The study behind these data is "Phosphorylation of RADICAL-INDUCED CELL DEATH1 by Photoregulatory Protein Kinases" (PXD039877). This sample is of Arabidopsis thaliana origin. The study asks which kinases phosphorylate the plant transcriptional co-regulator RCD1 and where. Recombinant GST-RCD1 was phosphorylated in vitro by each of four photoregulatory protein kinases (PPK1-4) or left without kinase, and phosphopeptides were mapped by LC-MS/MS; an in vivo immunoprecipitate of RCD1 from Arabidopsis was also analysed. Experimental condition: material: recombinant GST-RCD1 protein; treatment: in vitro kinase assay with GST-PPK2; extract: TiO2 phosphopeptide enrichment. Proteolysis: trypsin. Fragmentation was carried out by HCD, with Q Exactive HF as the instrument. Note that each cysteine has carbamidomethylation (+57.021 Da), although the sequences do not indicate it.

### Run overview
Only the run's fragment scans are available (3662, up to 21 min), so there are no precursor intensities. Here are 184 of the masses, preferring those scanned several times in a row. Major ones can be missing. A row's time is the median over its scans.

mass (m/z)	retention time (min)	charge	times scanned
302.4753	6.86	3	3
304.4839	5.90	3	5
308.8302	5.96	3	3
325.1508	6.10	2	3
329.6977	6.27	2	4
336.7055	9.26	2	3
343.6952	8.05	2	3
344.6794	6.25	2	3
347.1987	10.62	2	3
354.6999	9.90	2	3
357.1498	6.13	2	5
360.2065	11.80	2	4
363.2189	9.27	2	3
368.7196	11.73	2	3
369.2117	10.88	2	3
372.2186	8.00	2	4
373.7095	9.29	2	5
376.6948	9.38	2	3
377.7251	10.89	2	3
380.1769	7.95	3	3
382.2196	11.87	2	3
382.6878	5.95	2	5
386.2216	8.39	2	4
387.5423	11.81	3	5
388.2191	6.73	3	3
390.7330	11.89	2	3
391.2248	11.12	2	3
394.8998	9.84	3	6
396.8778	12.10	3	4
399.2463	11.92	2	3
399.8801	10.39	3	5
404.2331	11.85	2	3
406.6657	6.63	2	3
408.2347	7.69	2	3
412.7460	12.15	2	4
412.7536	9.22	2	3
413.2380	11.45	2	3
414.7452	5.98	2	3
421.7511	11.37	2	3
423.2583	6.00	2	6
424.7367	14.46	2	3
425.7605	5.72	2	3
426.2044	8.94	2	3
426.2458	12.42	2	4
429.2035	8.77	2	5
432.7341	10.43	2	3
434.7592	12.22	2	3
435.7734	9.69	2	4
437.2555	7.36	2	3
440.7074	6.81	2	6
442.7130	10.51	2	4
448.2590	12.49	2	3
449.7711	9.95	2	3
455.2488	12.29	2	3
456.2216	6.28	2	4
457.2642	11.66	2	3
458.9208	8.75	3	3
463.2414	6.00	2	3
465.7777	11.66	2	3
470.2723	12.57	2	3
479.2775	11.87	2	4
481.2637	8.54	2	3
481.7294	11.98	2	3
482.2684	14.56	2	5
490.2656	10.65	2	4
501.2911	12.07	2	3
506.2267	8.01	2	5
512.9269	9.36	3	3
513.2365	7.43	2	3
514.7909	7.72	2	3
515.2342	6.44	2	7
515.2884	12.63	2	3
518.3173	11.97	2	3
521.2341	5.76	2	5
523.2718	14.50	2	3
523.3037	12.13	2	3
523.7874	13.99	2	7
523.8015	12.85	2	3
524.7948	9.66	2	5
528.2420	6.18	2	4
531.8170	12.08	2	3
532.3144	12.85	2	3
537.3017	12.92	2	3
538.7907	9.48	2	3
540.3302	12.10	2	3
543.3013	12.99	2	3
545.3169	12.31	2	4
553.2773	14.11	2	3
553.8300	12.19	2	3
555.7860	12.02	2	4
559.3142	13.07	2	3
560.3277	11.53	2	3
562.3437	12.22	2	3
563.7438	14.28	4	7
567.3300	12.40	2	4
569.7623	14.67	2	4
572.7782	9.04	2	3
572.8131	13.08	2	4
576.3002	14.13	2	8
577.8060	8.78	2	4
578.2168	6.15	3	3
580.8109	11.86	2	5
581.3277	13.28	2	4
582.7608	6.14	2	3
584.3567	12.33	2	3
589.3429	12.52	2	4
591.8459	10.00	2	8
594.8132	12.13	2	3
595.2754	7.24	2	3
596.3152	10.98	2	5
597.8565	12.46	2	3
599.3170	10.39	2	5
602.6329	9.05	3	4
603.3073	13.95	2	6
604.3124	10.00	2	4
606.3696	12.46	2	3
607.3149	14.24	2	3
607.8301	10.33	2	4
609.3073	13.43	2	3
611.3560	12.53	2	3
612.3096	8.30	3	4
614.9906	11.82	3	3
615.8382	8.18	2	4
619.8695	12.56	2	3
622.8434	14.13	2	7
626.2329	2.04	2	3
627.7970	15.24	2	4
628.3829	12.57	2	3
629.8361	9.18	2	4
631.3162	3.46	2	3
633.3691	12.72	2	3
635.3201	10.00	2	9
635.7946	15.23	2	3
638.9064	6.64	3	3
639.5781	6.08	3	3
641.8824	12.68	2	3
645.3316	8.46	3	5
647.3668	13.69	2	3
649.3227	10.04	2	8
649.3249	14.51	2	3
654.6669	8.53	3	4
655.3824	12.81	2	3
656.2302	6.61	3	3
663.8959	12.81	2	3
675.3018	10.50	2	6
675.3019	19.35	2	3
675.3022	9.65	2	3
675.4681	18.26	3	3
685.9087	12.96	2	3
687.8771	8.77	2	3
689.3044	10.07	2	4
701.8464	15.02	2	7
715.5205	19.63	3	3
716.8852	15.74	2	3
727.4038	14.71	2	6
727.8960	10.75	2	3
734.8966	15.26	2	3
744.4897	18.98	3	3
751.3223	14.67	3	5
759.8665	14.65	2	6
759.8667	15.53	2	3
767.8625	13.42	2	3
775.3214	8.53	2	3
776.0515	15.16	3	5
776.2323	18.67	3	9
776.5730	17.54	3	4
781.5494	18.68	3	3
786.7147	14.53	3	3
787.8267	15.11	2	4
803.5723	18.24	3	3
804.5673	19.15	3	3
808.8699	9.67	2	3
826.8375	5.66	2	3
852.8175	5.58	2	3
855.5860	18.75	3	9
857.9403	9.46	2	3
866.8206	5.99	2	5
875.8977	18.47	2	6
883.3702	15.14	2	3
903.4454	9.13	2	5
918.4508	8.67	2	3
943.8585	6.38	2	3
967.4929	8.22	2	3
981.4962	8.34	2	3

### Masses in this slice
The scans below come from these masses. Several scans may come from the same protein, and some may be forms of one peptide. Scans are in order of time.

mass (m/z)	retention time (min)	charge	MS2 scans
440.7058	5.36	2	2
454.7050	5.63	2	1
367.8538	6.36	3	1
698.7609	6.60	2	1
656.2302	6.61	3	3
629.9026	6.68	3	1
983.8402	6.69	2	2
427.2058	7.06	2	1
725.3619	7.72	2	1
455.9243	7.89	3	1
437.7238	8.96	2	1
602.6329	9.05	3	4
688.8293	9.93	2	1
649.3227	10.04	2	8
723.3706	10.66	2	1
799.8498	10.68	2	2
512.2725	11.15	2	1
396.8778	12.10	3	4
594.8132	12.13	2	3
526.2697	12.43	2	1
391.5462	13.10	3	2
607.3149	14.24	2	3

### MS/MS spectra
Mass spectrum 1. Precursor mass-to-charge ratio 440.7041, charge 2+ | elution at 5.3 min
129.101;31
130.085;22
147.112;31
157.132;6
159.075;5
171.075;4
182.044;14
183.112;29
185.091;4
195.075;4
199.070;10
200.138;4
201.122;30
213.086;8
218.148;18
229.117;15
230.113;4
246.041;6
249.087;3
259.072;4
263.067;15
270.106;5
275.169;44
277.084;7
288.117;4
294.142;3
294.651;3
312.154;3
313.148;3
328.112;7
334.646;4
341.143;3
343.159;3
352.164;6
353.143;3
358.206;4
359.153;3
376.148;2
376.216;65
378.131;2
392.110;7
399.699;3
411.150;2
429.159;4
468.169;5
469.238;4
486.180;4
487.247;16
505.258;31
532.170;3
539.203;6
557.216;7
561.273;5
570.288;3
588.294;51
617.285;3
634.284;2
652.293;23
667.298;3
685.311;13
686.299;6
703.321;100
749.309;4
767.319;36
Peptide matches: {"LDM(+15.99)ETGAK": "90%"}
From: Inactive poly [ADP-ribose] polymerase RCD1 (RCD1, Q8RY59)
Fragment annotation: 147.11 [y1], 218.15 [y2], 275.17 [y3], 376.22 [y4], 505.26 [y5], 652.29 [y6], 767.32 [y7], 229.12 [b2], 376.15 [b3], 129.10 [y1-H2O], 130.09 [y1-NH3], 200.14 [y2-H2O], 358.21 [y4-H2O], 487.25 [y5-H2O], 588.29 [y6-CH4SO], 634.28 [y6-H2O], 703.32 [y7-CH4SO], 749.31 [y7-H2O], 312.15 [b3-CH4SO], 201.12 [a2], 159.08 [int(TG)], 230.11 [int(TGA)], 249.09 [int(M(+15.99)E-CO)], 259.07 [int(M(+15.99)E-H2O)], 263.07 [int(DM(+15.99))], 270.11 [int(ETG-H2O)], 277.08 [int(M(+15.99)E)], 288.12 [int(ETG)], 359.15 [int(ETGA)], 378.13 [int(M(+15.99)ET)], 392.11 [int(DM(+15.99)E)]

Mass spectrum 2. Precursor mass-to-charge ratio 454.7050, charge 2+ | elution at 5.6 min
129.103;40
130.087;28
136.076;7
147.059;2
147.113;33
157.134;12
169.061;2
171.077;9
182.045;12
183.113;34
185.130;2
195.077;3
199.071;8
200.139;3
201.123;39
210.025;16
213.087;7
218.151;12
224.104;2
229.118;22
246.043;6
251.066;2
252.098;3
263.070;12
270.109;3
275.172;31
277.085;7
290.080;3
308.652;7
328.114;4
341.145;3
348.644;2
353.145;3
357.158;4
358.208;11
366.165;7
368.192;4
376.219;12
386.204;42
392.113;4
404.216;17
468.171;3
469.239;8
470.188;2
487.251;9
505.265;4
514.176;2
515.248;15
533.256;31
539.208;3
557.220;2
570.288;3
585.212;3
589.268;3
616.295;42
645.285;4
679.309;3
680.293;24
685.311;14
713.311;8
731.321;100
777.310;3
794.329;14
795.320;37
Compared with scan 1, this peptide measures about 28.00 Da heavier. Recurring here: that scan's b2, y1, y2 and y3. Shifted by that mass: scan 1's y4 to 404.22, y5 to 533.26, y6 to 680.29, y7 to 795.32.
Peptide matches: {"LDM(+15.99)ET(+27.99)GAK": "80%"}
From: Inactive poly [ADP-ribose] polymerase RCD1 (RCD1, Q8RY59), if the peptide is right
Fragment annotation: 147.11 [y1], 218.15 [y2], 275.17 [y3], 404.22 [y4], 533.26 [y5], 680.29 [y6], 795.32 [y7], 229.12 [b2], 129.10 [y1-H2O], 130.09 [y1-NH3], 200.14 [y2-H2O], 386.20 [y4-H2O], 515.25 [y5-H2O], 616.30 [y6-CH4SO], 731.32 [y7-CH4SO], 777.31 [y7-H2O], 201.12 [a2], 263.07 [int(DM(+15.99))], 277.09 [int(M(+15.99)E)], 392.11 [int(DM(+15.99)E)]

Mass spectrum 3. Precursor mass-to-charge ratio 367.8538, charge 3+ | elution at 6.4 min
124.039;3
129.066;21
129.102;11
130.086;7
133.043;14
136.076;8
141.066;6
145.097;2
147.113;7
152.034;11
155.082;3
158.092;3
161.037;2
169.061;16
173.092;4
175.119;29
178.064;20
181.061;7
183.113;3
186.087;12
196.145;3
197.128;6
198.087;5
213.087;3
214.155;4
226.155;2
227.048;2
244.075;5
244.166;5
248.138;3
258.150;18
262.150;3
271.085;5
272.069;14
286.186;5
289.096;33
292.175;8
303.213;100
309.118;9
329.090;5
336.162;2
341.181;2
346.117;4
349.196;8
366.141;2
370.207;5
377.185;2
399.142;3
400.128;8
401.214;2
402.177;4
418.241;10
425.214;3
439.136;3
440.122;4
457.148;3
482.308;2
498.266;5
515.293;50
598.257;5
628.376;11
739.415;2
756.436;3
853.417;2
Peptide matches: {"GQCQIPDKR": "99%"}
From: Inactive poly [ADP-ribose] polymerase RCD1 (RCD1, Q8RY59)
Fragment annotation: 175.12 [y1], 303.21 [y2], 418.24 [y3], 515.29 [y4], 258.15 [y4 2+], 628.38 [y5], 756.44 [y6], 186.09 [b2], 346.12 [b3], 286.19 [y2-NH3], 401.21 [y3-NH3], 498.27 [y4-NH3], 739.42 [y6-NH3], 370.21 [y6-NH3 2+], 169.06 [b2-NH3], 329.09 [b3-NH3], 457.15 [b4-NH3], 158.09 [a2], 213.09 [int(PD)], 289.10 [int(QC)], 341.18 [int(PDK)], 402.18 [int(CQI)], 133.04 [imm(C(cam))]

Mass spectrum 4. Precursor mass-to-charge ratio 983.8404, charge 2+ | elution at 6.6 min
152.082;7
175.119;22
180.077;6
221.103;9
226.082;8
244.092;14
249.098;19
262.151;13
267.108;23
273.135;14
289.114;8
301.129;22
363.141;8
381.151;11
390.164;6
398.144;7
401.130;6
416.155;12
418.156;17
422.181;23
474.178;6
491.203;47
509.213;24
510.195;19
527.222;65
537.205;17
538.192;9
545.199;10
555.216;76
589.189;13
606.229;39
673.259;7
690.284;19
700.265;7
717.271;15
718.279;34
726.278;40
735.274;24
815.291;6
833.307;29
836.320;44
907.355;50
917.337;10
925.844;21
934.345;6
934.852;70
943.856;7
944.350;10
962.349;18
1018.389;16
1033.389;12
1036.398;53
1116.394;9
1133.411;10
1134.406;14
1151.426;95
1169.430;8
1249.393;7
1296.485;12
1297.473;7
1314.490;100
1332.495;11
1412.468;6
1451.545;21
Peptide matches: {"SSNEHYDEATEDS(+79.97)CSR": "98%"}
From: Inactive poly [ADP-ribose] polymerase RCD1 (RCD1, Q8RY59)
Fragment annotation: 175.12 [y1], 262.15 [y2], 422.18 [y3], 1249.39 [y10], 1412.47 [y11], 289.11 [b3], 418.16 [b4], 555.22 [b5], 718.28 [b6], 833.31 [b7], 962.35 [b8], 1033.39 [b9], 491.20 [y4-H3PO4], 606.23 [y5-H3PO4], 735.27 [y6-H3PO4], 836.32 [y7-H3PO4], 907.36 [y8-H3PO4], 1036.40 [y9-H3PO4], 1151.43 [y10-H3PO4], 1314.49 [y11-H3PO4], 1451.55 [y12-H3PO4], 726.28 [y12-H3PO4 2+], 401.13 [b4-NH3], 537.21 [b5-H2O], 538.19 [b5-NH3], 700.27 [b6-H2O], 815.29 [b7-H2O], 390.16 [a4], 527.22 [a5], 690.28 [a6], 934.85 [p-H3PO4 2+], 226.08 [int(NE-H2O)], 244.09 [int(NE)], 249.10 [int(EH-H2O)], 267.11 [int(EH)], 273.14 [int(HY-CO)], 301.13 [int(HY)], 363.14 [int(NEH-H2O)], 381.15 [int(NEH)], 416.16 [int(HYD)], 545.20 [int(EHYD)]

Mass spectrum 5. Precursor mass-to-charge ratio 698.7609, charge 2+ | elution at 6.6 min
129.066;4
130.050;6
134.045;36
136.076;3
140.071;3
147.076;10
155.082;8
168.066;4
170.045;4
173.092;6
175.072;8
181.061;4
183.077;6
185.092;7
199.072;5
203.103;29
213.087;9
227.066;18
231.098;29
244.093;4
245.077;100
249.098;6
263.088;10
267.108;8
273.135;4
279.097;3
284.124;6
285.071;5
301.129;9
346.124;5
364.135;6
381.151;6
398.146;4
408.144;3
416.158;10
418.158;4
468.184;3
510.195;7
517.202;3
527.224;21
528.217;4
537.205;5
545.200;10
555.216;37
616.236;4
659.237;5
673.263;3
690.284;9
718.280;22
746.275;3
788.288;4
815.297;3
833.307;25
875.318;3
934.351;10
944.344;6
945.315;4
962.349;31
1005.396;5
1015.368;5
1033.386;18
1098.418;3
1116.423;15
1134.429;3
Relative to scan 4, the neutral mass is about 570.16 Da lighter. The peaks in common include that scan's b4, b5, b6, b7, b8 and b9.
Peptide matches: {"SSNEHYDEATED": "99%"}
From: Inactive poly [ADP-ribose] polymerase RCD1 (RCD1, Q8RY59)
Fragment annotation: 134.05 [y1], 263.09 [y2], 364.14 [y3], 175.07 [b2], 418.16 [b4], 555.22 [b5], 718.28 [b6], 833.31 [b7], 962.35 [b8], 1033.39 [b9], 517.20 [b9 2+], 1134.43 [b10], 245.08 [y2-H2O], 346.12 [y3-H2O], 537.21 [b5-H2O], 815.30 [b7-H2O], 944.34 [b8-H2O], 945.32 [b8-NH3], 1015.37 [b9-H2O], 1116.42 [b10-H2O], 147.08 [a2], 527.22 [a5], 690.28 [a6], 934.35 [a8], 1005.40 [a9], 155.08 [int(AT-H2O)], 173.09 [int(AT)], 203.10 [int(TE-CO)], 213.09 [int(TE-H2O)], 231.10 [int(TE)], 244.09 [int(NE)], 249.10 [int(EH-H2O)], 267.11 [int(EH)], 273.14 [int(HY-CO)], 279.10 [int(YD)], 301.13 [int(HY)], 381.15 [int(NEH)], 408.14 [int(YDE)], 416.16 [int(HYD)], 468.18 [int(SNEH)], 545.20 [int(EHYD)], 136.08 [imm(Y)]

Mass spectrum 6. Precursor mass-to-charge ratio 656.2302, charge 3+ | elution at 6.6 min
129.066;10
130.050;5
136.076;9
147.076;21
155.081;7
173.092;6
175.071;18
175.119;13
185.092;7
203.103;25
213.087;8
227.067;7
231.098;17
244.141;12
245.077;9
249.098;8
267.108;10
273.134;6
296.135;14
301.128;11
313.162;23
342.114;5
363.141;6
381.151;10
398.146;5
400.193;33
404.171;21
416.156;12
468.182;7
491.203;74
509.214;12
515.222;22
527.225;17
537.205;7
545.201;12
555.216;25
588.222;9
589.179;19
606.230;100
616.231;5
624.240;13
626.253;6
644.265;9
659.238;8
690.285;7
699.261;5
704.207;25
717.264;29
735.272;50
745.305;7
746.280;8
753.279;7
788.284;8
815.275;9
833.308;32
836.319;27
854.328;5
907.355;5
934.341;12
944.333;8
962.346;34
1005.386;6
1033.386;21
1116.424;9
The same neutral mass as scan 4, in a different charge state and at about the same time. A modification may sit on another residue here, which would move the fragments between the two sites. Shared peaks include scan 4's b5, b7, b8, b9 and y1.
Peptide matches: {"SSNEHYDEATEDSCS(+79.97)R": "98%"}
From: Inactive poly [ADP-ribose] polymerase RCD1 (RCD1, Q8RY59)
Fragment annotation: 175.12 [y1], 342.11 [y2], 589.18 [y4], 704.21 [y5], 175.07 [b2], 555.22 [b5], 833.31 [b7], 962.35 [b8], 1033.39 [b9], 244.14 [y2-H3PO4], 404.17 [y3-H3PO4], 491.20 [y4-H3PO4], 606.23 [y5-H3PO4], 735.27 [y6-H3PO4], 836.32 [y7-H3PO4], 907.36 [y8-H3PO4], 537.21 [b5-H2O], 944.33 [b8-H2O], 1116.42 [b10-H2O], 147.08 [a2], 527.23 [a5], 1005.39 [a9], 155.08 [int(AT-H2O)], 173.09 [int(AT)], 203.10 [int(TE-CO)], 213.09 [int(TE-H2O)], 227.07 [int(DE-H2O)], 231.10 [int(TE)], 245.08 [int(DE)], 249.10 [int(EH-H2O)], 267.11 [int(EH)], 273.13 [int(HY-CO)], 301.13 [int(HY)], 363.14 [int(NEH-H2O)], 381.15 [int(NEH)], 416.16 [int(HYD)], 468.18 [int(SNEH)], 545.20 [int(EHYD)], 136.08 [imm(Y)]

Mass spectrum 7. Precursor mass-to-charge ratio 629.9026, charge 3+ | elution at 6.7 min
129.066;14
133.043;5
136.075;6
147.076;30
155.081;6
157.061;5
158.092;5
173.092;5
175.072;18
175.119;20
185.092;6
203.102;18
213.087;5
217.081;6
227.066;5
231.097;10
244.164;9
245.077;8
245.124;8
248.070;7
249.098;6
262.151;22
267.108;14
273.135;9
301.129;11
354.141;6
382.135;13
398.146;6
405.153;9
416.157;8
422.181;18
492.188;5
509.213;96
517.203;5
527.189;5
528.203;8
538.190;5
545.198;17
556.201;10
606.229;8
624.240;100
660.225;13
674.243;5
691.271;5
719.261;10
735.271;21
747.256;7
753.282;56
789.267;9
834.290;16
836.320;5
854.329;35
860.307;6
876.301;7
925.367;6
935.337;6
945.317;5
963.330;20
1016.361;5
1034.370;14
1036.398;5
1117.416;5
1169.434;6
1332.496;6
Against scan 4, the neutral mass is about 78.98 Da lighter. Recurring here: that scan's y1, y2 and y3.
Peptide matches: {"SSN(+0.98)EHYDEATEDSCSR": "95%"}
From: Inactive poly [ADP-ribose] polymerase RCD1 (RCD1, Q8RY59)
Fragment annotation: 175.12 [y1], 262.15 [y2], 422.18 [y3], 509.21 [y4], 624.24 [y5], 753.28 [y6], 854.33 [y7], 925.37 [y8], 1169.43 [y10], 1332.50 [y11], 175.07 [b2], 556.20 [b5], 719.26 [b6], 834.29 [b7], 963.33 [b8], 1034.37 [b9], 158.09 [y1-NH3], 245.12 [y2-NH3], 405.15 [y3-NH3], 492.19 [y4-NH3], 606.23 [y5-H2O], 836.32 [y7-H2O], 1036.40 [y9-H2O], 157.06 [b2-H2O], 538.19 [b5-H2O], 945.32 [b8-H2O], 1016.36 [b9-H2O], 147.08 [a2], 528.20 [a5], 691.27 [a6], 935.34 [a8], 155.08 [int(AT-H2O)], 173.09 [int(AT)], 203.10 [int(TE-CO)], 213.09 [int(TE-H2O)], 217.08 [int(N(+0.98)E-CO)], 227.07 [int(N(+0.98)E-H2O)], 231.10 [int(TE)], 245.08 [int(N(+0.98)E)], 248.07 [int(SC)], 249.10 [int(EH-H2O)], 267.11 [int(EH)], 273.14 [int(HY-CO)], 301.13 [int(HY)], 382.14 [int(N(+0.98)EH)], 416.16 [int(HYD)], 545.20 [int(N(+0.98)EHY)], 133.04 [imm(C(cam))], 136.08 [imm(Y)]

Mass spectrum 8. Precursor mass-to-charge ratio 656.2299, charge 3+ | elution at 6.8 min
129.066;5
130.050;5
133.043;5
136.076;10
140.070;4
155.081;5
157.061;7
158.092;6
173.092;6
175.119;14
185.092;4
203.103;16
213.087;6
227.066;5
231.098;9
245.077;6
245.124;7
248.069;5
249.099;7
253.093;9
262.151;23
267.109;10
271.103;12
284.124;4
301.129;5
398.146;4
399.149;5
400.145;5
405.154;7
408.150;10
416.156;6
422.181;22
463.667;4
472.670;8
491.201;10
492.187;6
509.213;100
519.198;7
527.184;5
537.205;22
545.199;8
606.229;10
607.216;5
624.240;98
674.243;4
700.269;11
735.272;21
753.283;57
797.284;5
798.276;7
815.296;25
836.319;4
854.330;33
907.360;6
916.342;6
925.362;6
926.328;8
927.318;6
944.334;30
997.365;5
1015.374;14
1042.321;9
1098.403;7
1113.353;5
The same neutral mass as scan 4, in a different charge state and at about the same time. A modification may sit on another residue here, which would move the fragments between the two sites. Shared peaks include scan 4's y1, y2 and y3.
Peptide matches: {"SS(+79.97)NEHYDEATEDSCSR": "55%", "S(+79.97)SNEHYDEATEDSCSR": "45%"}
From: Inactive poly [ADP-ribose] polymerase RCD1 (RCD1, Q8RY59)
Fragment annotation for the leading candidate: 175.12 [y1], 262.15 [y2], 422.18 [y3], 509.21 [y4], 624.24 [y5], 753.28 [y6], 854.33 [y7], 925.36 [y8], 1042.32 [b8], 1113.35 [b9], 158.09 [y1-NH3], 245.12 [y2-NH3], 405.15 [y3-NH3], 491.20 [y4-H2O], 492.19 [y4-NH3], 606.23 [y5-H2O], 607.22 [y5-NH3], 836.32 [y7-H2O], 907.36 [y8-H2O], 519.20 [y9-NH3 2+], 157.06 [b2-H3PO4], 271.10 [b3-H3PO4], 400.15 [b4-H3PO4], 537.21 [b5-H3PO4], 700.27 [b6-H3PO4], 815.30 [b7-H3PO4], 408.15 [b7-H3PO4 2+], 944.33 [b8-H3PO4], 472.67 [b8-H3PO4 2+], 1015.37 [b9-H3PO4], 155.08 [int(AT-H2O)], 173.09 [int(AT)], 203.10 [int(TE-CO)], 213.09 [int(TE-H2O)], 227.07 [int(DE-H2O)], 231.10 [int(TE)], 245.08 [int(DE)], 248.07 [int(SC)], 249.10 [int(EH-H2O)], 267.11 [int(EH)], 301.13 [int(HY)], 416.16 [int(HYD)], 545.20 [int(EHYD)], 133.04 [imm(C(cam))], 136.08 [imm(Y)]

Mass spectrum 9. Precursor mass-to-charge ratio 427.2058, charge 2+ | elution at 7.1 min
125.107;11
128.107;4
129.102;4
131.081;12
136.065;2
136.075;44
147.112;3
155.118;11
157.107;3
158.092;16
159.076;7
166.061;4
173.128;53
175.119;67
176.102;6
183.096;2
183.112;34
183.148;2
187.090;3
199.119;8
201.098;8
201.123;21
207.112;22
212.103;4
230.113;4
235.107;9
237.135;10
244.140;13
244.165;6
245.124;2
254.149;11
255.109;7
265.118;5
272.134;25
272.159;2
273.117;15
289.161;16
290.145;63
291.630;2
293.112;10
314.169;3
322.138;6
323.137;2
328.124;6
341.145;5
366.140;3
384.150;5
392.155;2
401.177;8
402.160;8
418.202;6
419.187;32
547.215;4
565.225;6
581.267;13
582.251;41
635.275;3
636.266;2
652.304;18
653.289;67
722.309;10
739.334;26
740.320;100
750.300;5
Peptide matches: {"LSAYEN(+0.98)R": "98%"}
From: Inactive poly [ADP-ribose] polymerase RCD1 (RCD1, Q8RY59)
Fragment annotation: 175.12 [y1], 290.15 [y2], 419.19 [y3], 582.25 [y4], 291.63 [y4 2+], 653.29 [y5], 740.32 [y6], 201.12 [b2], 272.16 [b3], 157.11 [y1-H2O], 158.09 [y1-NH3], 272.13 [y2-H2O], 273.12 [y2-NH3], 401.18 [y3-H2O], 402.16 [y3-NH3], 565.23 [y4-NH3], 635.28 [y5-H2O], 636.27 [y5-NH3], 722.31 [y6-H2O], 183.11 [b2-H2O], 254.15 [b3-H2O], 173.13 [a2], 244.17 [a3], 418.20 [p-H2O 2+], 131.08 [int(SA-CO)], 159.08 [int(SA)], 207.11 [int(AY-CO)], 235.11 [int(AY)], 265.12 [int(YE-CO)], 293.11 [int(YE)], 322.14 [int(SAY)], 136.08 [imm(Y)]

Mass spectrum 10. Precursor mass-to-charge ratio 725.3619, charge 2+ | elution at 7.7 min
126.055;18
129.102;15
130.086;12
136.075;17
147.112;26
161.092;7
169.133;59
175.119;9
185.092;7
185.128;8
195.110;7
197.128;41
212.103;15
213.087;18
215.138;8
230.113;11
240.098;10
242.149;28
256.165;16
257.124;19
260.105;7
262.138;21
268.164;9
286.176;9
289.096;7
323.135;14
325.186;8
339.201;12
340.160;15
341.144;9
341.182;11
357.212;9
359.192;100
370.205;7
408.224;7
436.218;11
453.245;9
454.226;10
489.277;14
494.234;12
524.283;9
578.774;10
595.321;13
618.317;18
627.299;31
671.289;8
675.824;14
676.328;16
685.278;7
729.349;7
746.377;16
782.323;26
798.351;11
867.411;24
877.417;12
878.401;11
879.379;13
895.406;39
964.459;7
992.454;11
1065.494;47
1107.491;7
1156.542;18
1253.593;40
Peptide matches: {"VPPPNGQCQIPDK": "99%"}
From: Inactive poly [ADP-ribose] polymerase RCD1 (RCD1, Q8RY59)
Fragment annotation: 147.11 [y1], 262.14 [y2], 359.19 [y3], 1156.54 [y10], 578.77 [y10 2+], 1253.59 [y11], 627.30 [y11 2+], 675.82 [y12 2+], 197.13 [b2], 129.10 [y1-H2O], 130.09 [y1-NH3], 341.18 [y3-H2O], 169.13 [a2], 339.20 [int(QIP)], 454.23 [int(QIPD)], 494.23 [int(PPNGQ)], 676.33 [y12 2+ M+1]

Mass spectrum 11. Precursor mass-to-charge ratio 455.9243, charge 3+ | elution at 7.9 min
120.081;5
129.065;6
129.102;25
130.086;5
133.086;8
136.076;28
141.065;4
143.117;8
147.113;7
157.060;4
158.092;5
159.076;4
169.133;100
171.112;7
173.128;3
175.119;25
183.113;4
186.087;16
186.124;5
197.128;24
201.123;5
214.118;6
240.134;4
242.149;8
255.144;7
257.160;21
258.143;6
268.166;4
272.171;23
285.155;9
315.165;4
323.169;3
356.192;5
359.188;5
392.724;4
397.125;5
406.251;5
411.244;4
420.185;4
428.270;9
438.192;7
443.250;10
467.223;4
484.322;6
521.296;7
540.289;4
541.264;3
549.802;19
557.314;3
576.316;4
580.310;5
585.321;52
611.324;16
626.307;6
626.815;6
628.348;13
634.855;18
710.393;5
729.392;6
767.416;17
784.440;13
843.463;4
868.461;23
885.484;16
Peptide matches: {"PVAGGVTGVAERPR": "99%"}
From: non-specific serine/threonine protein kinase (AT9943_LOCUS10940, A0A7G2EPX0)
Fragment annotation: 175.12 [y1], 272.17 [y2], 428.27 [y3], 557.31 [y4], 628.35 [y5], 784.44 [y7], 392.72 [y7 2+], 885.48 [y8], 443.25 [y8 2+], 521.30 [y10 2+], 549.80 [y11 2+], 585.32 [y12 2+], 634.86 [y13 2+], 197.13 [b2], 268.17 [b3], 158.09 [y1-NH3], 255.14 [y2-NH3], 411.24 [y3-NH3], 540.29 [y4-NH3], 611.32 [y5-NH3], 710.39 [y6-NH3], 767.42 [y7-NH3], 868.46 [y8-NH3], 576.32 [y12-H2O 2+], 169.13 [a2], 129.07 [int(AG)], 141.07 [int(TG-H2O)], 143.12 [int(VA-CO)], 159.08 [int(TG)], 171.11 [int(VA)], 173.13 [int(VT-CO)], 183.11 [int(VT-H2O)], 186.09 [int(AGG)], 201.12 [int(VT)], 214.12 [int(GGV)], 240.13 [int(GVT-H2O)], 258.14 [int(GVT)], 285.16 [int(VAGG)], 315.17 [int(GGVT)]

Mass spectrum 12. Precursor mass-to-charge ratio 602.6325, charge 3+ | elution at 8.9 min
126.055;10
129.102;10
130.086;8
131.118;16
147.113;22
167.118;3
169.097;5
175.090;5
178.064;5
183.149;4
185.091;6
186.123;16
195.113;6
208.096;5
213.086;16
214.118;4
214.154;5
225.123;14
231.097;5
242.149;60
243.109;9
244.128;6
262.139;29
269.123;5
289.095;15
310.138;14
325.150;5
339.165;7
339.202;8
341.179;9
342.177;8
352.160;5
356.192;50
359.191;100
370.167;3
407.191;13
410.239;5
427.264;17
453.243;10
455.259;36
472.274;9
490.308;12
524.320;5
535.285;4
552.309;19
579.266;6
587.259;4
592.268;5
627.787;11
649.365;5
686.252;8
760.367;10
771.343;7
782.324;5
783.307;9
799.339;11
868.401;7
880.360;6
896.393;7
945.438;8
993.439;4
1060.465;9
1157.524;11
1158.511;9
Relative to scan 10, this peptide measures about 356.17 Da heavier. The peaks in common include that scan's y1, y2 and y3.
Peptide matches: {"LQNVPPPN(+0.98)GQCQIPDK": "98%"}
From: Inactive poly [ADP-ribose] polymerase RCD1 (RCD1, Q8RY59)
Fragment annotation: 147.11 [y1], 262.14 [y2], 359.19 [y3], 472.27 [y4], 760.37 [y6], 945.44 [y8], 1060.47 [y9], 1157.52 [y10], 579.27 [y10 2+], 627.79 [y11 2+], 242.15 [b2], 356.19 [b3], 455.26 [b4], 552.31 [b5], 649.37 [b6], 129.10 [y1-H2O], 130.09 [y1-NH3], 244.13 [y2-H2O], 341.18 [y3-H2O], 225.12 [b2-NH3], 339.17 [b3-NH3], 535.29 [b5-NH3], 214.15 [a2], 427.26 [a4], 524.32 [a5], 167.12 [int(PP-CO)], 185.09 [int(PN(+0.98)-CO)], 186.12 [int(NV-CO)], 195.11 [int(PP)], 213.09 [int(PN(+0.98))], 214.12 [int(NV)], 243.11 [int(QN)], 289.10 [int(QC)], 310.14 [int(PPN(+0.98))], 339.20 [int(QIP)], 342.18 [int(QNV)], 407.19 [int(PPPN(+0.98))], 592.27 [int(PPPN(+0.98)GQ)], 686.25 [int(PN(+0.98)GQCQ)]

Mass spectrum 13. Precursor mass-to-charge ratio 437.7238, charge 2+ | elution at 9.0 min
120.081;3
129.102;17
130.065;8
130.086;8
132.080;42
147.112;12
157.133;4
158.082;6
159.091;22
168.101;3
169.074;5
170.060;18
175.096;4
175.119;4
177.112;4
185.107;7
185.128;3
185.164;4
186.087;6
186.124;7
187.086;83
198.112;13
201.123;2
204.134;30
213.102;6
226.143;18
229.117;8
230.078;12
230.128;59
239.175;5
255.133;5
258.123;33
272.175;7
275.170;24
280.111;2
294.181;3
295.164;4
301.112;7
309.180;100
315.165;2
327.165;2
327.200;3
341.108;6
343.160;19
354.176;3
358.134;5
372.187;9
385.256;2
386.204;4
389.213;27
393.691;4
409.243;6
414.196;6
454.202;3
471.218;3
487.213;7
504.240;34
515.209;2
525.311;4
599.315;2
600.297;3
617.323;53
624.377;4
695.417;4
Peptide matches: {"AWIDNAGK": "99%"}
From: Inactive poly [ADP-ribose] polymerase RCD1 (RCD1, Q8RY59)
Fragment annotation: 147.11 [y1], 204.13 [y2], 275.17 [y3], 389.21 [y4], 504.24 [y5], 617.32 [y6], 258.12 [b2], 129.10 [y1-H2O], 130.09 [y1-NH3], 186.12 [y2-H2O], 372.19 [y4-NH3], 487.21 [y5-NH3], 599.32 [y6-H2O], 600.30 [y6-NH3], 393.69 [y7-NH3 2+], 230.13 [a2], 301.11 [int(DNA)], 343.16 [int(IDN)], 358.13 [int(DNAG)], 414.20 [int(IDNA)], 159.09 [imm(W)]

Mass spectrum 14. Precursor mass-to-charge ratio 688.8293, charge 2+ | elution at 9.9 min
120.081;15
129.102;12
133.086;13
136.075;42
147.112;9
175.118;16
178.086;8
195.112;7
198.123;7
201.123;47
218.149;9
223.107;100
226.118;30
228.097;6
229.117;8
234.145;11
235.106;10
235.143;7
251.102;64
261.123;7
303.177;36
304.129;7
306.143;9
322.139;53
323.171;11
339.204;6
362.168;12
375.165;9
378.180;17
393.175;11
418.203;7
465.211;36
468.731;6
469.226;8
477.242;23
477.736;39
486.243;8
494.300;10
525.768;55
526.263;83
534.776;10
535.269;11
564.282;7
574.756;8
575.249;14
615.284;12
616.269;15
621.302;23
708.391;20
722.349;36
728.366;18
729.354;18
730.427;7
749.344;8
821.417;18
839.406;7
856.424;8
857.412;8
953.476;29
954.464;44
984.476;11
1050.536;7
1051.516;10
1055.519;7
Peptide matches: {"SYAAYVTGVSCAK": "99%"}
From: Inactive poly [ADP-ribose] polymerase RCD1 (RCD1, Q8RY59)
Fragment annotation: 147.11 [y1], 218.15 [y2], 378.18 [y3], 465.21 [y4], 564.28 [y5], 621.30 [y6], 722.35 [y7], 821.42 [y8], 984.48 [y9], 1055.52 [y10], 251.10 [b2], 322.14 [b3], 393.18 [b4], 129.10 [y1-H2O], 201.12 [y2-NH3], 304.13 [b3-H2O], 375.17 [b4-H2O], 223.11 [a2], 235.11 [int(YA)], 306.14 [int(YAA)], 136.08 [imm(Y)]

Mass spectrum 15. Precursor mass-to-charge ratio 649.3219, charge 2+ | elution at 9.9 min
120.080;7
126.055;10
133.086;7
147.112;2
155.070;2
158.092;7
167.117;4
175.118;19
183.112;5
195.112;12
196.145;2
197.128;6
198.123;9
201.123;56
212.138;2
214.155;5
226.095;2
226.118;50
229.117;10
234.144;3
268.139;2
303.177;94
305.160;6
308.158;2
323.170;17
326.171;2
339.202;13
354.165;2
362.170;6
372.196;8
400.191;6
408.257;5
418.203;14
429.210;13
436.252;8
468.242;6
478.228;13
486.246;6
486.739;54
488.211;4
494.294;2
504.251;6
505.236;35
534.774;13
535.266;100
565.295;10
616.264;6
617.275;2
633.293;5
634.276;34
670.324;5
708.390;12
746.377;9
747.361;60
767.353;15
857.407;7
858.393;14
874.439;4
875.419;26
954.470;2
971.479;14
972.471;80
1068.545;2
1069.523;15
Peptide matches: {"DLPPQLESN(+0.98)GAR": "99%"}
From: a variant or close relative of Inactive poly [ADP-ribose] polymerase RCD1 (RCD1, Q8RY59)
Fragment annotation: 175.12 [y1], 303.18 [y3], 418.20 [y4], 505.24 [y5], 634.28 [y6], 747.36 [y7], 875.42 [y8], 972.47 [y9], 486.74 [y9 2+], 1069.52 [y10], 535.27 [y10 2+], 229.12 [b2], 326.17 [b3], 158.09 [y1-NH3], 400.19 [y4-H2O], 488.21 [y5-NH3], 616.26 [y6-H2O], 857.41 [y8-H2O], 858.39 [y8-NH3], 429.21 [y8-H2O 2+], 954.47 [y9-H2O], 478.23 [y9-NH3 2+], 308.16 [b3-H2O], 201.12 [a2], 167.12 [int(PP-CO)], 195.11 [int(PP)], 198.12 [int(PQ-CO)], 226.12 [int(PQ)], 323.17 [int(PPQ)], 339.20 [int(PQL)], 436.25 [int(LPPQ)], 468.24 [int(PQLE)], 565.30 [int(PPQLE)]

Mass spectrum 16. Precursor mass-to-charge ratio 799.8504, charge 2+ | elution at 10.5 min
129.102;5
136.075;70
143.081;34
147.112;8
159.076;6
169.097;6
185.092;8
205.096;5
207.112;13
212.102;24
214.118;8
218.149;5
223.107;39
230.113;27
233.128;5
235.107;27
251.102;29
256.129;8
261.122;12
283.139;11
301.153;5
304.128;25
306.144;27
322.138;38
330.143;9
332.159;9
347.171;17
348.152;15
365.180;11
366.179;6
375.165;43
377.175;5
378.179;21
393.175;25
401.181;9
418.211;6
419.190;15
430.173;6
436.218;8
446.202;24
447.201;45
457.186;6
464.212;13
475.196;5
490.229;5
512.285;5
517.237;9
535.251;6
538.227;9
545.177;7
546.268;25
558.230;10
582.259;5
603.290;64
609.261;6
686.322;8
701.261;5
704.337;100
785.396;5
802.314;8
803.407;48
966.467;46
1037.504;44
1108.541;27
Compared with scan 14, this peptide measures about 222.04 Da heavier. Shared peaks include that scan's y1, y2 and y3.
Peptide matches: {"AASYAAYVTGVS(+79.97)CAK": "99%"}
From: Inactive poly [ADP-ribose] polymerase RCD1 (RCD1, Q8RY59)
Fragment annotation: 147.11 [y1], 218.15 [y2], 378.18 [y3], 545.18 [y4], 701.26 [y6], 802.31 [y7], 143.08 [b2], 230.11 [b3], 393.18 [b4], 464.21 [b5], 535.25 [b6], 129.10 [y1-H2O], 447.20 [y4-H3PO4], 546.27 [y5-H3PO4], 603.29 [y6-H3PO4], 704.34 [y7-H3PO4], 803.41 [y8-H3PO4], 966.47 [y9-H3PO4], 1037.50 [y10-H3PO4], 1108.54 [y11-H3PO4], 212.10 [b3-H2O], 375.17 [b4-H2O], 446.20 [b5-H2O], 517.24 [b6-H2O], 365.18 [a4], 436.22 [a5], 159.08 [int(AS)], 207.11 [int(YA-CO)], 223.11 [int(SY-CO)], 235.11 [int(YA)], 251.10 [int(SY)], 304.13 [int(ASY-H2O)], 306.14 [int(YAA)], 322.14 [int(ASY)], 136.08 [imm(Y)]

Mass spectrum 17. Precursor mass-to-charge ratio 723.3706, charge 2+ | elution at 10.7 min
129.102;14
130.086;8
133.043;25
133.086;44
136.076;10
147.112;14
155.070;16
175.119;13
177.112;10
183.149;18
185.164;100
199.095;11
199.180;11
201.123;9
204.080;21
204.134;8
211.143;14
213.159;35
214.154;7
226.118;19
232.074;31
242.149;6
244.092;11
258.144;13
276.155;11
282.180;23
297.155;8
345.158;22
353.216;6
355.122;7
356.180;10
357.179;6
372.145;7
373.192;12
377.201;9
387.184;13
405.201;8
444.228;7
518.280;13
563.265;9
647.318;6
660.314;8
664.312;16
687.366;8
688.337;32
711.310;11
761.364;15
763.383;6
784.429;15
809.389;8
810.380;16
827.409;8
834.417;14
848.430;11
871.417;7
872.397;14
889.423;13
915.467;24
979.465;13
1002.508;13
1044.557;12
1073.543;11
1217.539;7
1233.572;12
Peptide matches: {"VICAIQNELEEK": "99%"}
From: Inactive poly [ADP-ribose] polymerase RCD1 (RCD1, Q8RY59)
Fragment annotation: 147.11 [y1], 276.16 [y2], 405.20 [y3], 518.28 [y4], 647.32 [y5], 761.36 [y6], 889.42 [y7], 1002.51 [y8], 1073.54 [y9], 1233.57 [y10], 213.16 [b2], 373.19 [b3], 444.23 [b4], 129.10 [y1-H2O], 130.09 [y1-NH3], 258.14 [y2-H2O], 387.18 [y3-H2O], 871.42 [y7-H2O], 872.40 [y7-NH3], 185.16 [a2], 345.16 [int(ICA)], 357.18 [int(NEL)], 133.04 [imm(C(cam))]

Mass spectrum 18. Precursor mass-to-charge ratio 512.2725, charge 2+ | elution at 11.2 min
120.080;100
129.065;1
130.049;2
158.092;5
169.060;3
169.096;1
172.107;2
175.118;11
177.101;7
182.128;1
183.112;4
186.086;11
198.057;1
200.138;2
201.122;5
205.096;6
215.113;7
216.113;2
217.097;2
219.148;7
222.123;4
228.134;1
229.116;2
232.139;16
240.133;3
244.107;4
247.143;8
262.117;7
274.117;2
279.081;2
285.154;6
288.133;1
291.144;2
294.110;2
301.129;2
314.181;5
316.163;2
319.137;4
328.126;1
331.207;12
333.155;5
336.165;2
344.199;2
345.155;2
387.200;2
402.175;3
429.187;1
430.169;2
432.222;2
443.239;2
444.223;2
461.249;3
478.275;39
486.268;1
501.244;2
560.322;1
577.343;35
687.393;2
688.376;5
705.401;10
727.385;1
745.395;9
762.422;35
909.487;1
Peptide matches: {"GGFGQVFVGR": "99%"}
From: non-specific serine/threonine protein kinase (AT9943_LOCUS10940, A0A7G2EPX0)
Fragment annotation: 175.12 [y1], 232.14 [y2], 331.21 [y3], 478.28 [y4], 577.34 [y5], 705.40 [y6], 762.42 [y7], 909.49 [y8], 262.12 [b3], 319.14 [b4], 158.09 [y1-NH3], 215.11 [y2-NH3], 314.18 [y3-NH3], 461.25 [y4-NH3], 560.32 [y5-NH3], 688.38 [y6-NH3], 745.40 [y7-NH3], 244.11 [b3-H2O], 301.13 [b4-H2O], 429.19 [b5-H2O], 430.17 [b5-NH3], 291.14 [a4], 177.10 [int(GF-CO)], 186.09 [int(GQ)], 200.14 [int(QV-CO)], 205.10 [int(GF)], 219.15 [int(VF-CO)], 228.13 [int(QV)], 247.14 [int(VF)], 285.15 [int(GQV)], 333.16 [int(FGQ)], 432.22 [int(FGQV)], 120.08 [imm(F)]

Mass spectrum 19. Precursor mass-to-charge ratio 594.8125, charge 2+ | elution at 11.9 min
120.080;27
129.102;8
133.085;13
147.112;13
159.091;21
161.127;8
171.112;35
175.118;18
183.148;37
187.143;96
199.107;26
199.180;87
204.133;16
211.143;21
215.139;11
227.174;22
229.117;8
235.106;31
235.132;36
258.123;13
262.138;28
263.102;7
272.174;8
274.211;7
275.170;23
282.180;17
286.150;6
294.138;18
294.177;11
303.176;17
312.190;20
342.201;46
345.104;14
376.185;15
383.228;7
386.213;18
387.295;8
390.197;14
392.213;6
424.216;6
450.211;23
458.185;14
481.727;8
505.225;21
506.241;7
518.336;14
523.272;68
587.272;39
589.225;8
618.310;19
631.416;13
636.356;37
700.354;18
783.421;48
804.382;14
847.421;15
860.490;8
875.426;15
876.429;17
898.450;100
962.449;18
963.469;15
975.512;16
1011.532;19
Peptide matches: {"ILDFLHM(+15.99)QR": "99%"}
From: Inactive poly [ADP-ribose] polymerase RCD1 (RCD1, Q8RY59)
Fragment annotation: 175.12 [y1], 303.18 [y2], 450.21 [y3], 587.27 [y4], 294.14 [y4 2+], 700.35 [y5], 847.42 [y6], 424.22 [y6 2+], 962.45 [y7], 481.73 [y7 2+], 227.17 [b2], 342.20 [b3], 286.15 [y2-NH3], 386.21 [y3-CH4SO], 523.27 [y4-CH4SO], 262.14 [y4-CH4SO 2+], 636.36 [y5-CH4SO], 783.42 [y6-CH4SO], 392.21 [y6-CH4SO 2+], 898.45 [y7-CH4SO], 1011.53 [y8-CH4SO], 199.18 [a2], 376.19 [int(LDF)], 120.08 [imm(F)]

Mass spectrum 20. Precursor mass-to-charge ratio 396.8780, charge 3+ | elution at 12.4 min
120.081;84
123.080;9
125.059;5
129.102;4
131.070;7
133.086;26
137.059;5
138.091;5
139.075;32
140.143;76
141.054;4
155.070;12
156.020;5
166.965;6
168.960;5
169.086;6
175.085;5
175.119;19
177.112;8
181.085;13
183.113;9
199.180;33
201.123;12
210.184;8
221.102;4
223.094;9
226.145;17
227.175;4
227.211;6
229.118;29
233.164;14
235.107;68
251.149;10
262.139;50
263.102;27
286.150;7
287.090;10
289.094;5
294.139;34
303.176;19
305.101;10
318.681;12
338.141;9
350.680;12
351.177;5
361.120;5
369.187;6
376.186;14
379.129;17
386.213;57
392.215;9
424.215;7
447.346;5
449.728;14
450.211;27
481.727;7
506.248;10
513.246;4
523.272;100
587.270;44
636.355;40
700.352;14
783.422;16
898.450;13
Same neutral mass as scan 19, in a different charge state and at about the same time. Shared peaks include that scan's y1, y2, y3, y4, y4 2+, y5, y6 2+ and y7 2+.
Peptide matches: {"ILDFLHM(+15.99)QR": "99%"}
From: Inactive poly [ADP-ribose] polymerase RCD1 (RCD1, Q8RY59)
Fragment annotation: 175.12 [y1], 303.18 [y2], 450.21 [y3], 587.27 [y4], 294.14 [y4 2+], 700.35 [y5], 350.68 [y5 2+], 424.22 [y6 2+], 481.73 [y7 2+], 227.18 [b2], 286.15 [y2-NH3], 386.21 [y3-CH4SO], 523.27 [y4-CH4SO], 262.14 [y4-CH4SO 2+], 636.36 [y5-CH4SO], 318.68 [y5-CH4SO 2+], 783.42 [y6-CH4SO], 392.22 [y6-CH4SO 2+], 898.45 [y7-CH4SO], 449.73 [y7-CH4SO 2+], 199.18 [a2], 376.19 [int(LDF)], 513.25 [int(DFLH)], 120.08 [imm(F)]

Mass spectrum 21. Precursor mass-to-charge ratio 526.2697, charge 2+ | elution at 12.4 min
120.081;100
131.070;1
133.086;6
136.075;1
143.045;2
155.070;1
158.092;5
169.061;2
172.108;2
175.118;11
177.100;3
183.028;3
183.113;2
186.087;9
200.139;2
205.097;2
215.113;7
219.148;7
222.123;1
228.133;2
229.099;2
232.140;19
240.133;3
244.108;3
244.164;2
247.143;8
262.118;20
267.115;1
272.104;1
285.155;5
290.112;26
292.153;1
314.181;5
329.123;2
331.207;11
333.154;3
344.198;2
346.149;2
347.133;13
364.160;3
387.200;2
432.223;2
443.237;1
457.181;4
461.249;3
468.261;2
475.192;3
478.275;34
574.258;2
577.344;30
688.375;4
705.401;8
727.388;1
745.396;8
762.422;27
Relative to scan 18, this peptide measures about 27.99 Da heavier. The peaks in common include that scan's y1, y2, y3, y4, y5, y6 and y7. Moved by the same mass: that scan's b3 to 290.11, b4 to 347.13.
Peptide matches: {"(+27.99)-GGFGQVFVGR": "85%"}
From: non-specific serine/threonine protein kinase (AT9943_LOCUS10940, A0A7G2EPX0)
Fragment annotation: 175.12 [y1], 232.14 [y2], 331.21 [y3], 478.28 [y4], 577.34 [y5], 705.40 [y6], 762.42 [y7], 143.05 [b2], 290.11 [b3], 347.13 [b4], 475.19 [b5], 574.26 [b6], 158.09 [y1-NH3], 215.11 [y2-NH3], 314.18 [y3-NH3], 461.25 [y4-NH3], 688.38 [y6-NH3], 745.40 [y7-NH3], 272.10 [b3-H2O], 329.12 [b4-H2O], 457.18 [b5-H2O], 262.12 [a3], 177.10 [int(GF-CO)], 186.09 [int(GQ)], 200.14 [int(QV-CO)], 205.10 [int(GF)], 219.15 [int(VF-CO)], 228.13 [int(QV)], 247.14 [int(VF)], 285.16 [int(GQV)], 333.15 [int(FGQ)], 432.22 [int(FGQV)], 120.08 [imm(F)]

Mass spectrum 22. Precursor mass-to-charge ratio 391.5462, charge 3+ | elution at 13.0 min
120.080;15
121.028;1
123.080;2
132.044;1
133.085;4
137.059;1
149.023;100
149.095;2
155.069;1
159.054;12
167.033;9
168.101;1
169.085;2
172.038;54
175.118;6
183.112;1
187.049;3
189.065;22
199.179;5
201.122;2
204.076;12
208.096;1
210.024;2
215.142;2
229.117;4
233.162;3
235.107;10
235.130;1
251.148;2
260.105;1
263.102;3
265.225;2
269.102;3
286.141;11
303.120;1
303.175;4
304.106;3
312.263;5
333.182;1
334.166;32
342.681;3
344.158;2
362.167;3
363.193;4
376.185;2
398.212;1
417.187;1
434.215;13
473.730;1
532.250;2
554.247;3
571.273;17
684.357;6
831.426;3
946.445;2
Compared with scan 19, the neutral mass is about 15.99 Da lighter. Recurring here: that scan's y1 and y2. Shifted by that mass, divided by the ion's charge: that scan's y3 to 434.22, y4 to 571.27, y4 2+ to 286.14, y5 to 684.36, y6 to 831.43.
Peptide matches: {"ILDFLHMQR": "99%"}
From: Inactive poly [ADP-ribose] polymerase RCD1 (RCD1, Q8RY59)
Fragment annotation: 175.12 [y1], 303.18 [y2], 434.22 [y3], 571.27 [y4], 286.14 [y4 2+], 684.36 [y5], 342.68 [y5 2+], 831.43 [y6], 946.45 [y7], 473.73 [y7 2+], 417.19 [y3-NH3], 554.25 [y4-NH3], 334.17 [y5-NH3 2+], 199.18 [a2], 376.19 [int(LDF)], 120.08 [imm(F)]

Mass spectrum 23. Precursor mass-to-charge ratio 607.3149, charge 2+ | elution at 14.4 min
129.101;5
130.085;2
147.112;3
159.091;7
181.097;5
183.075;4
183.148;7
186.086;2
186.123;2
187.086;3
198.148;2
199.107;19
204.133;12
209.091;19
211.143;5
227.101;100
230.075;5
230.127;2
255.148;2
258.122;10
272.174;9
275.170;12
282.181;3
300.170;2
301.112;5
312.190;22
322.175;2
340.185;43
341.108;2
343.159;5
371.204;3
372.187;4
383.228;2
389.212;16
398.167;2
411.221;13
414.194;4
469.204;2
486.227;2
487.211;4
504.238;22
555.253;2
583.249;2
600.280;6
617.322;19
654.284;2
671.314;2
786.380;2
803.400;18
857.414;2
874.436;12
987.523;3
Against scan 13, this peptide measures about 339.18 Da heavier. The peaks in common include that scan's y1, y2, y3, y4, y5 and y6.
Peptide matches: {"(+27.99)-TPLAWIDNAGK": "90%"}
From: Inactive poly [ADP-ribose] polymerase RCD1 (RCD1, Q8RY59)
Fragment annotation: 147.11 [y1], 204.13 [y2], 275.17 [y3], 389.21 [y4], 504.24 [y5], 617.32 [y6], 803.40 [y7], 874.44 [y8], 987.52 [y9], 227.10 [b2], 340.19 [b3], 411.22 [b4], 129.10 [y1-H2O], 130.09 [y1-NH3], 186.12 [y2-H2O], 371.20 [y4-H2O], 372.19 [y4-NH3], 486.23 [y5-H2O], 487.21 [y5-NH3], 786.38 [y7-NH3], 857.41 [y8-NH3], 209.09 [b2-H2O], 322.18 [b3-H2O], 199.11 [a2], 312.19 [a3], 383.23 [a4], 183.15 [int(PL-CO)], 186.09 [int(NA)], 211.14 [int(PL)], 230.08 [int(DN)], 230.13 [int(AW-CO)], 258.12 [int(AW)], 272.17 [int(WI-CO)], 282.18 [int(PLA)], 300.17 [int(WI)], 301.11 [int(DNA)], 343.16 [int(IDN)], 414.19 [int(IDNA)], 159.09 [imm(W)]

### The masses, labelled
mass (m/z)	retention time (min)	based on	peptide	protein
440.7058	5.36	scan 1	LDM(+15.99)ETGAK	RCD1
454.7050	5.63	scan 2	LDM(+15.99)ET(+27.99)GAK (uncertain)	RCD1, if the peptide is right
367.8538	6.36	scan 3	GQCQIPDKR	RCD1
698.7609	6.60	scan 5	SSNEHYDEATED	RCD1
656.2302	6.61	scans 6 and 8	SSNEHYDEATEDSCS(+79.97)R	RCD1
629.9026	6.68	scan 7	SSN(+0.98)EHYDEATEDSCSR	RCD1
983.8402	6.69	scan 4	SSNEHYDEATEDS(+79.97)CSR	RCD1
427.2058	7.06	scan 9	LSAYEN(+0.98)R	RCD1
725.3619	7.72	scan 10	VPPPNGQCQIPDK	RCD1
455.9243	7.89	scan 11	PVAGGVTGVAERPR	non-specific serine/threonine protein kinase (A0A7G2EPX0)
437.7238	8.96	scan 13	AWIDNAGK	RCD1
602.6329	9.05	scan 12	LQNVPPPN(+0.98)GQCQIPDK	RCD1
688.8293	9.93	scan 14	SYAAYVTGVSCAK	RCD1
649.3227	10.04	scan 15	DLPPQLESN(+0.98)GAR	a variant or close relative of RCD1
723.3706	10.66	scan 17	VICAIQNELEEK	RCD1
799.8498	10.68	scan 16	AASYAAYVTGVS(+79.97)CAK	RCD1
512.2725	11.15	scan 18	GGFGQVFVGR	non-specific serine/threonine protein kinase (A0A7G2EPX0)
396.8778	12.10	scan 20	ILDFLHM(+15.99)QR	RCD1
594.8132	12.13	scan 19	ILDFLHM(+15.99)QR	RCD1
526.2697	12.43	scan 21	(+27.99)-GGFGQVFVGR	non-specific serine/threonine protein kinase (A0A7G2EPX0)
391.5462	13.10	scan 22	ILDFLHMQR	RCD1
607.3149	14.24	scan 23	(+27.99)-TPLAWIDNAGK	RCD1

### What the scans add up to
- Scans 1, 3, 4, 5, 6, 7, 8, 9, 10, 12, 13, 14, 15, 16, 17, 19, 20, 22 and 23: 14 peptides of Inactive poly [ADP-ribose] polymerase RCD1 (RCD1, Q8RY59) or of its close relatives. Scan 2 may belong here too.
- Scans 11, 18 and 21: 2 peptides of non-specific serine/threonine protein kinase (AT9943_LOCUS10940, A0A7G2EPX0). These scans cover residues 213-226 and 318-327 of its 875 residues.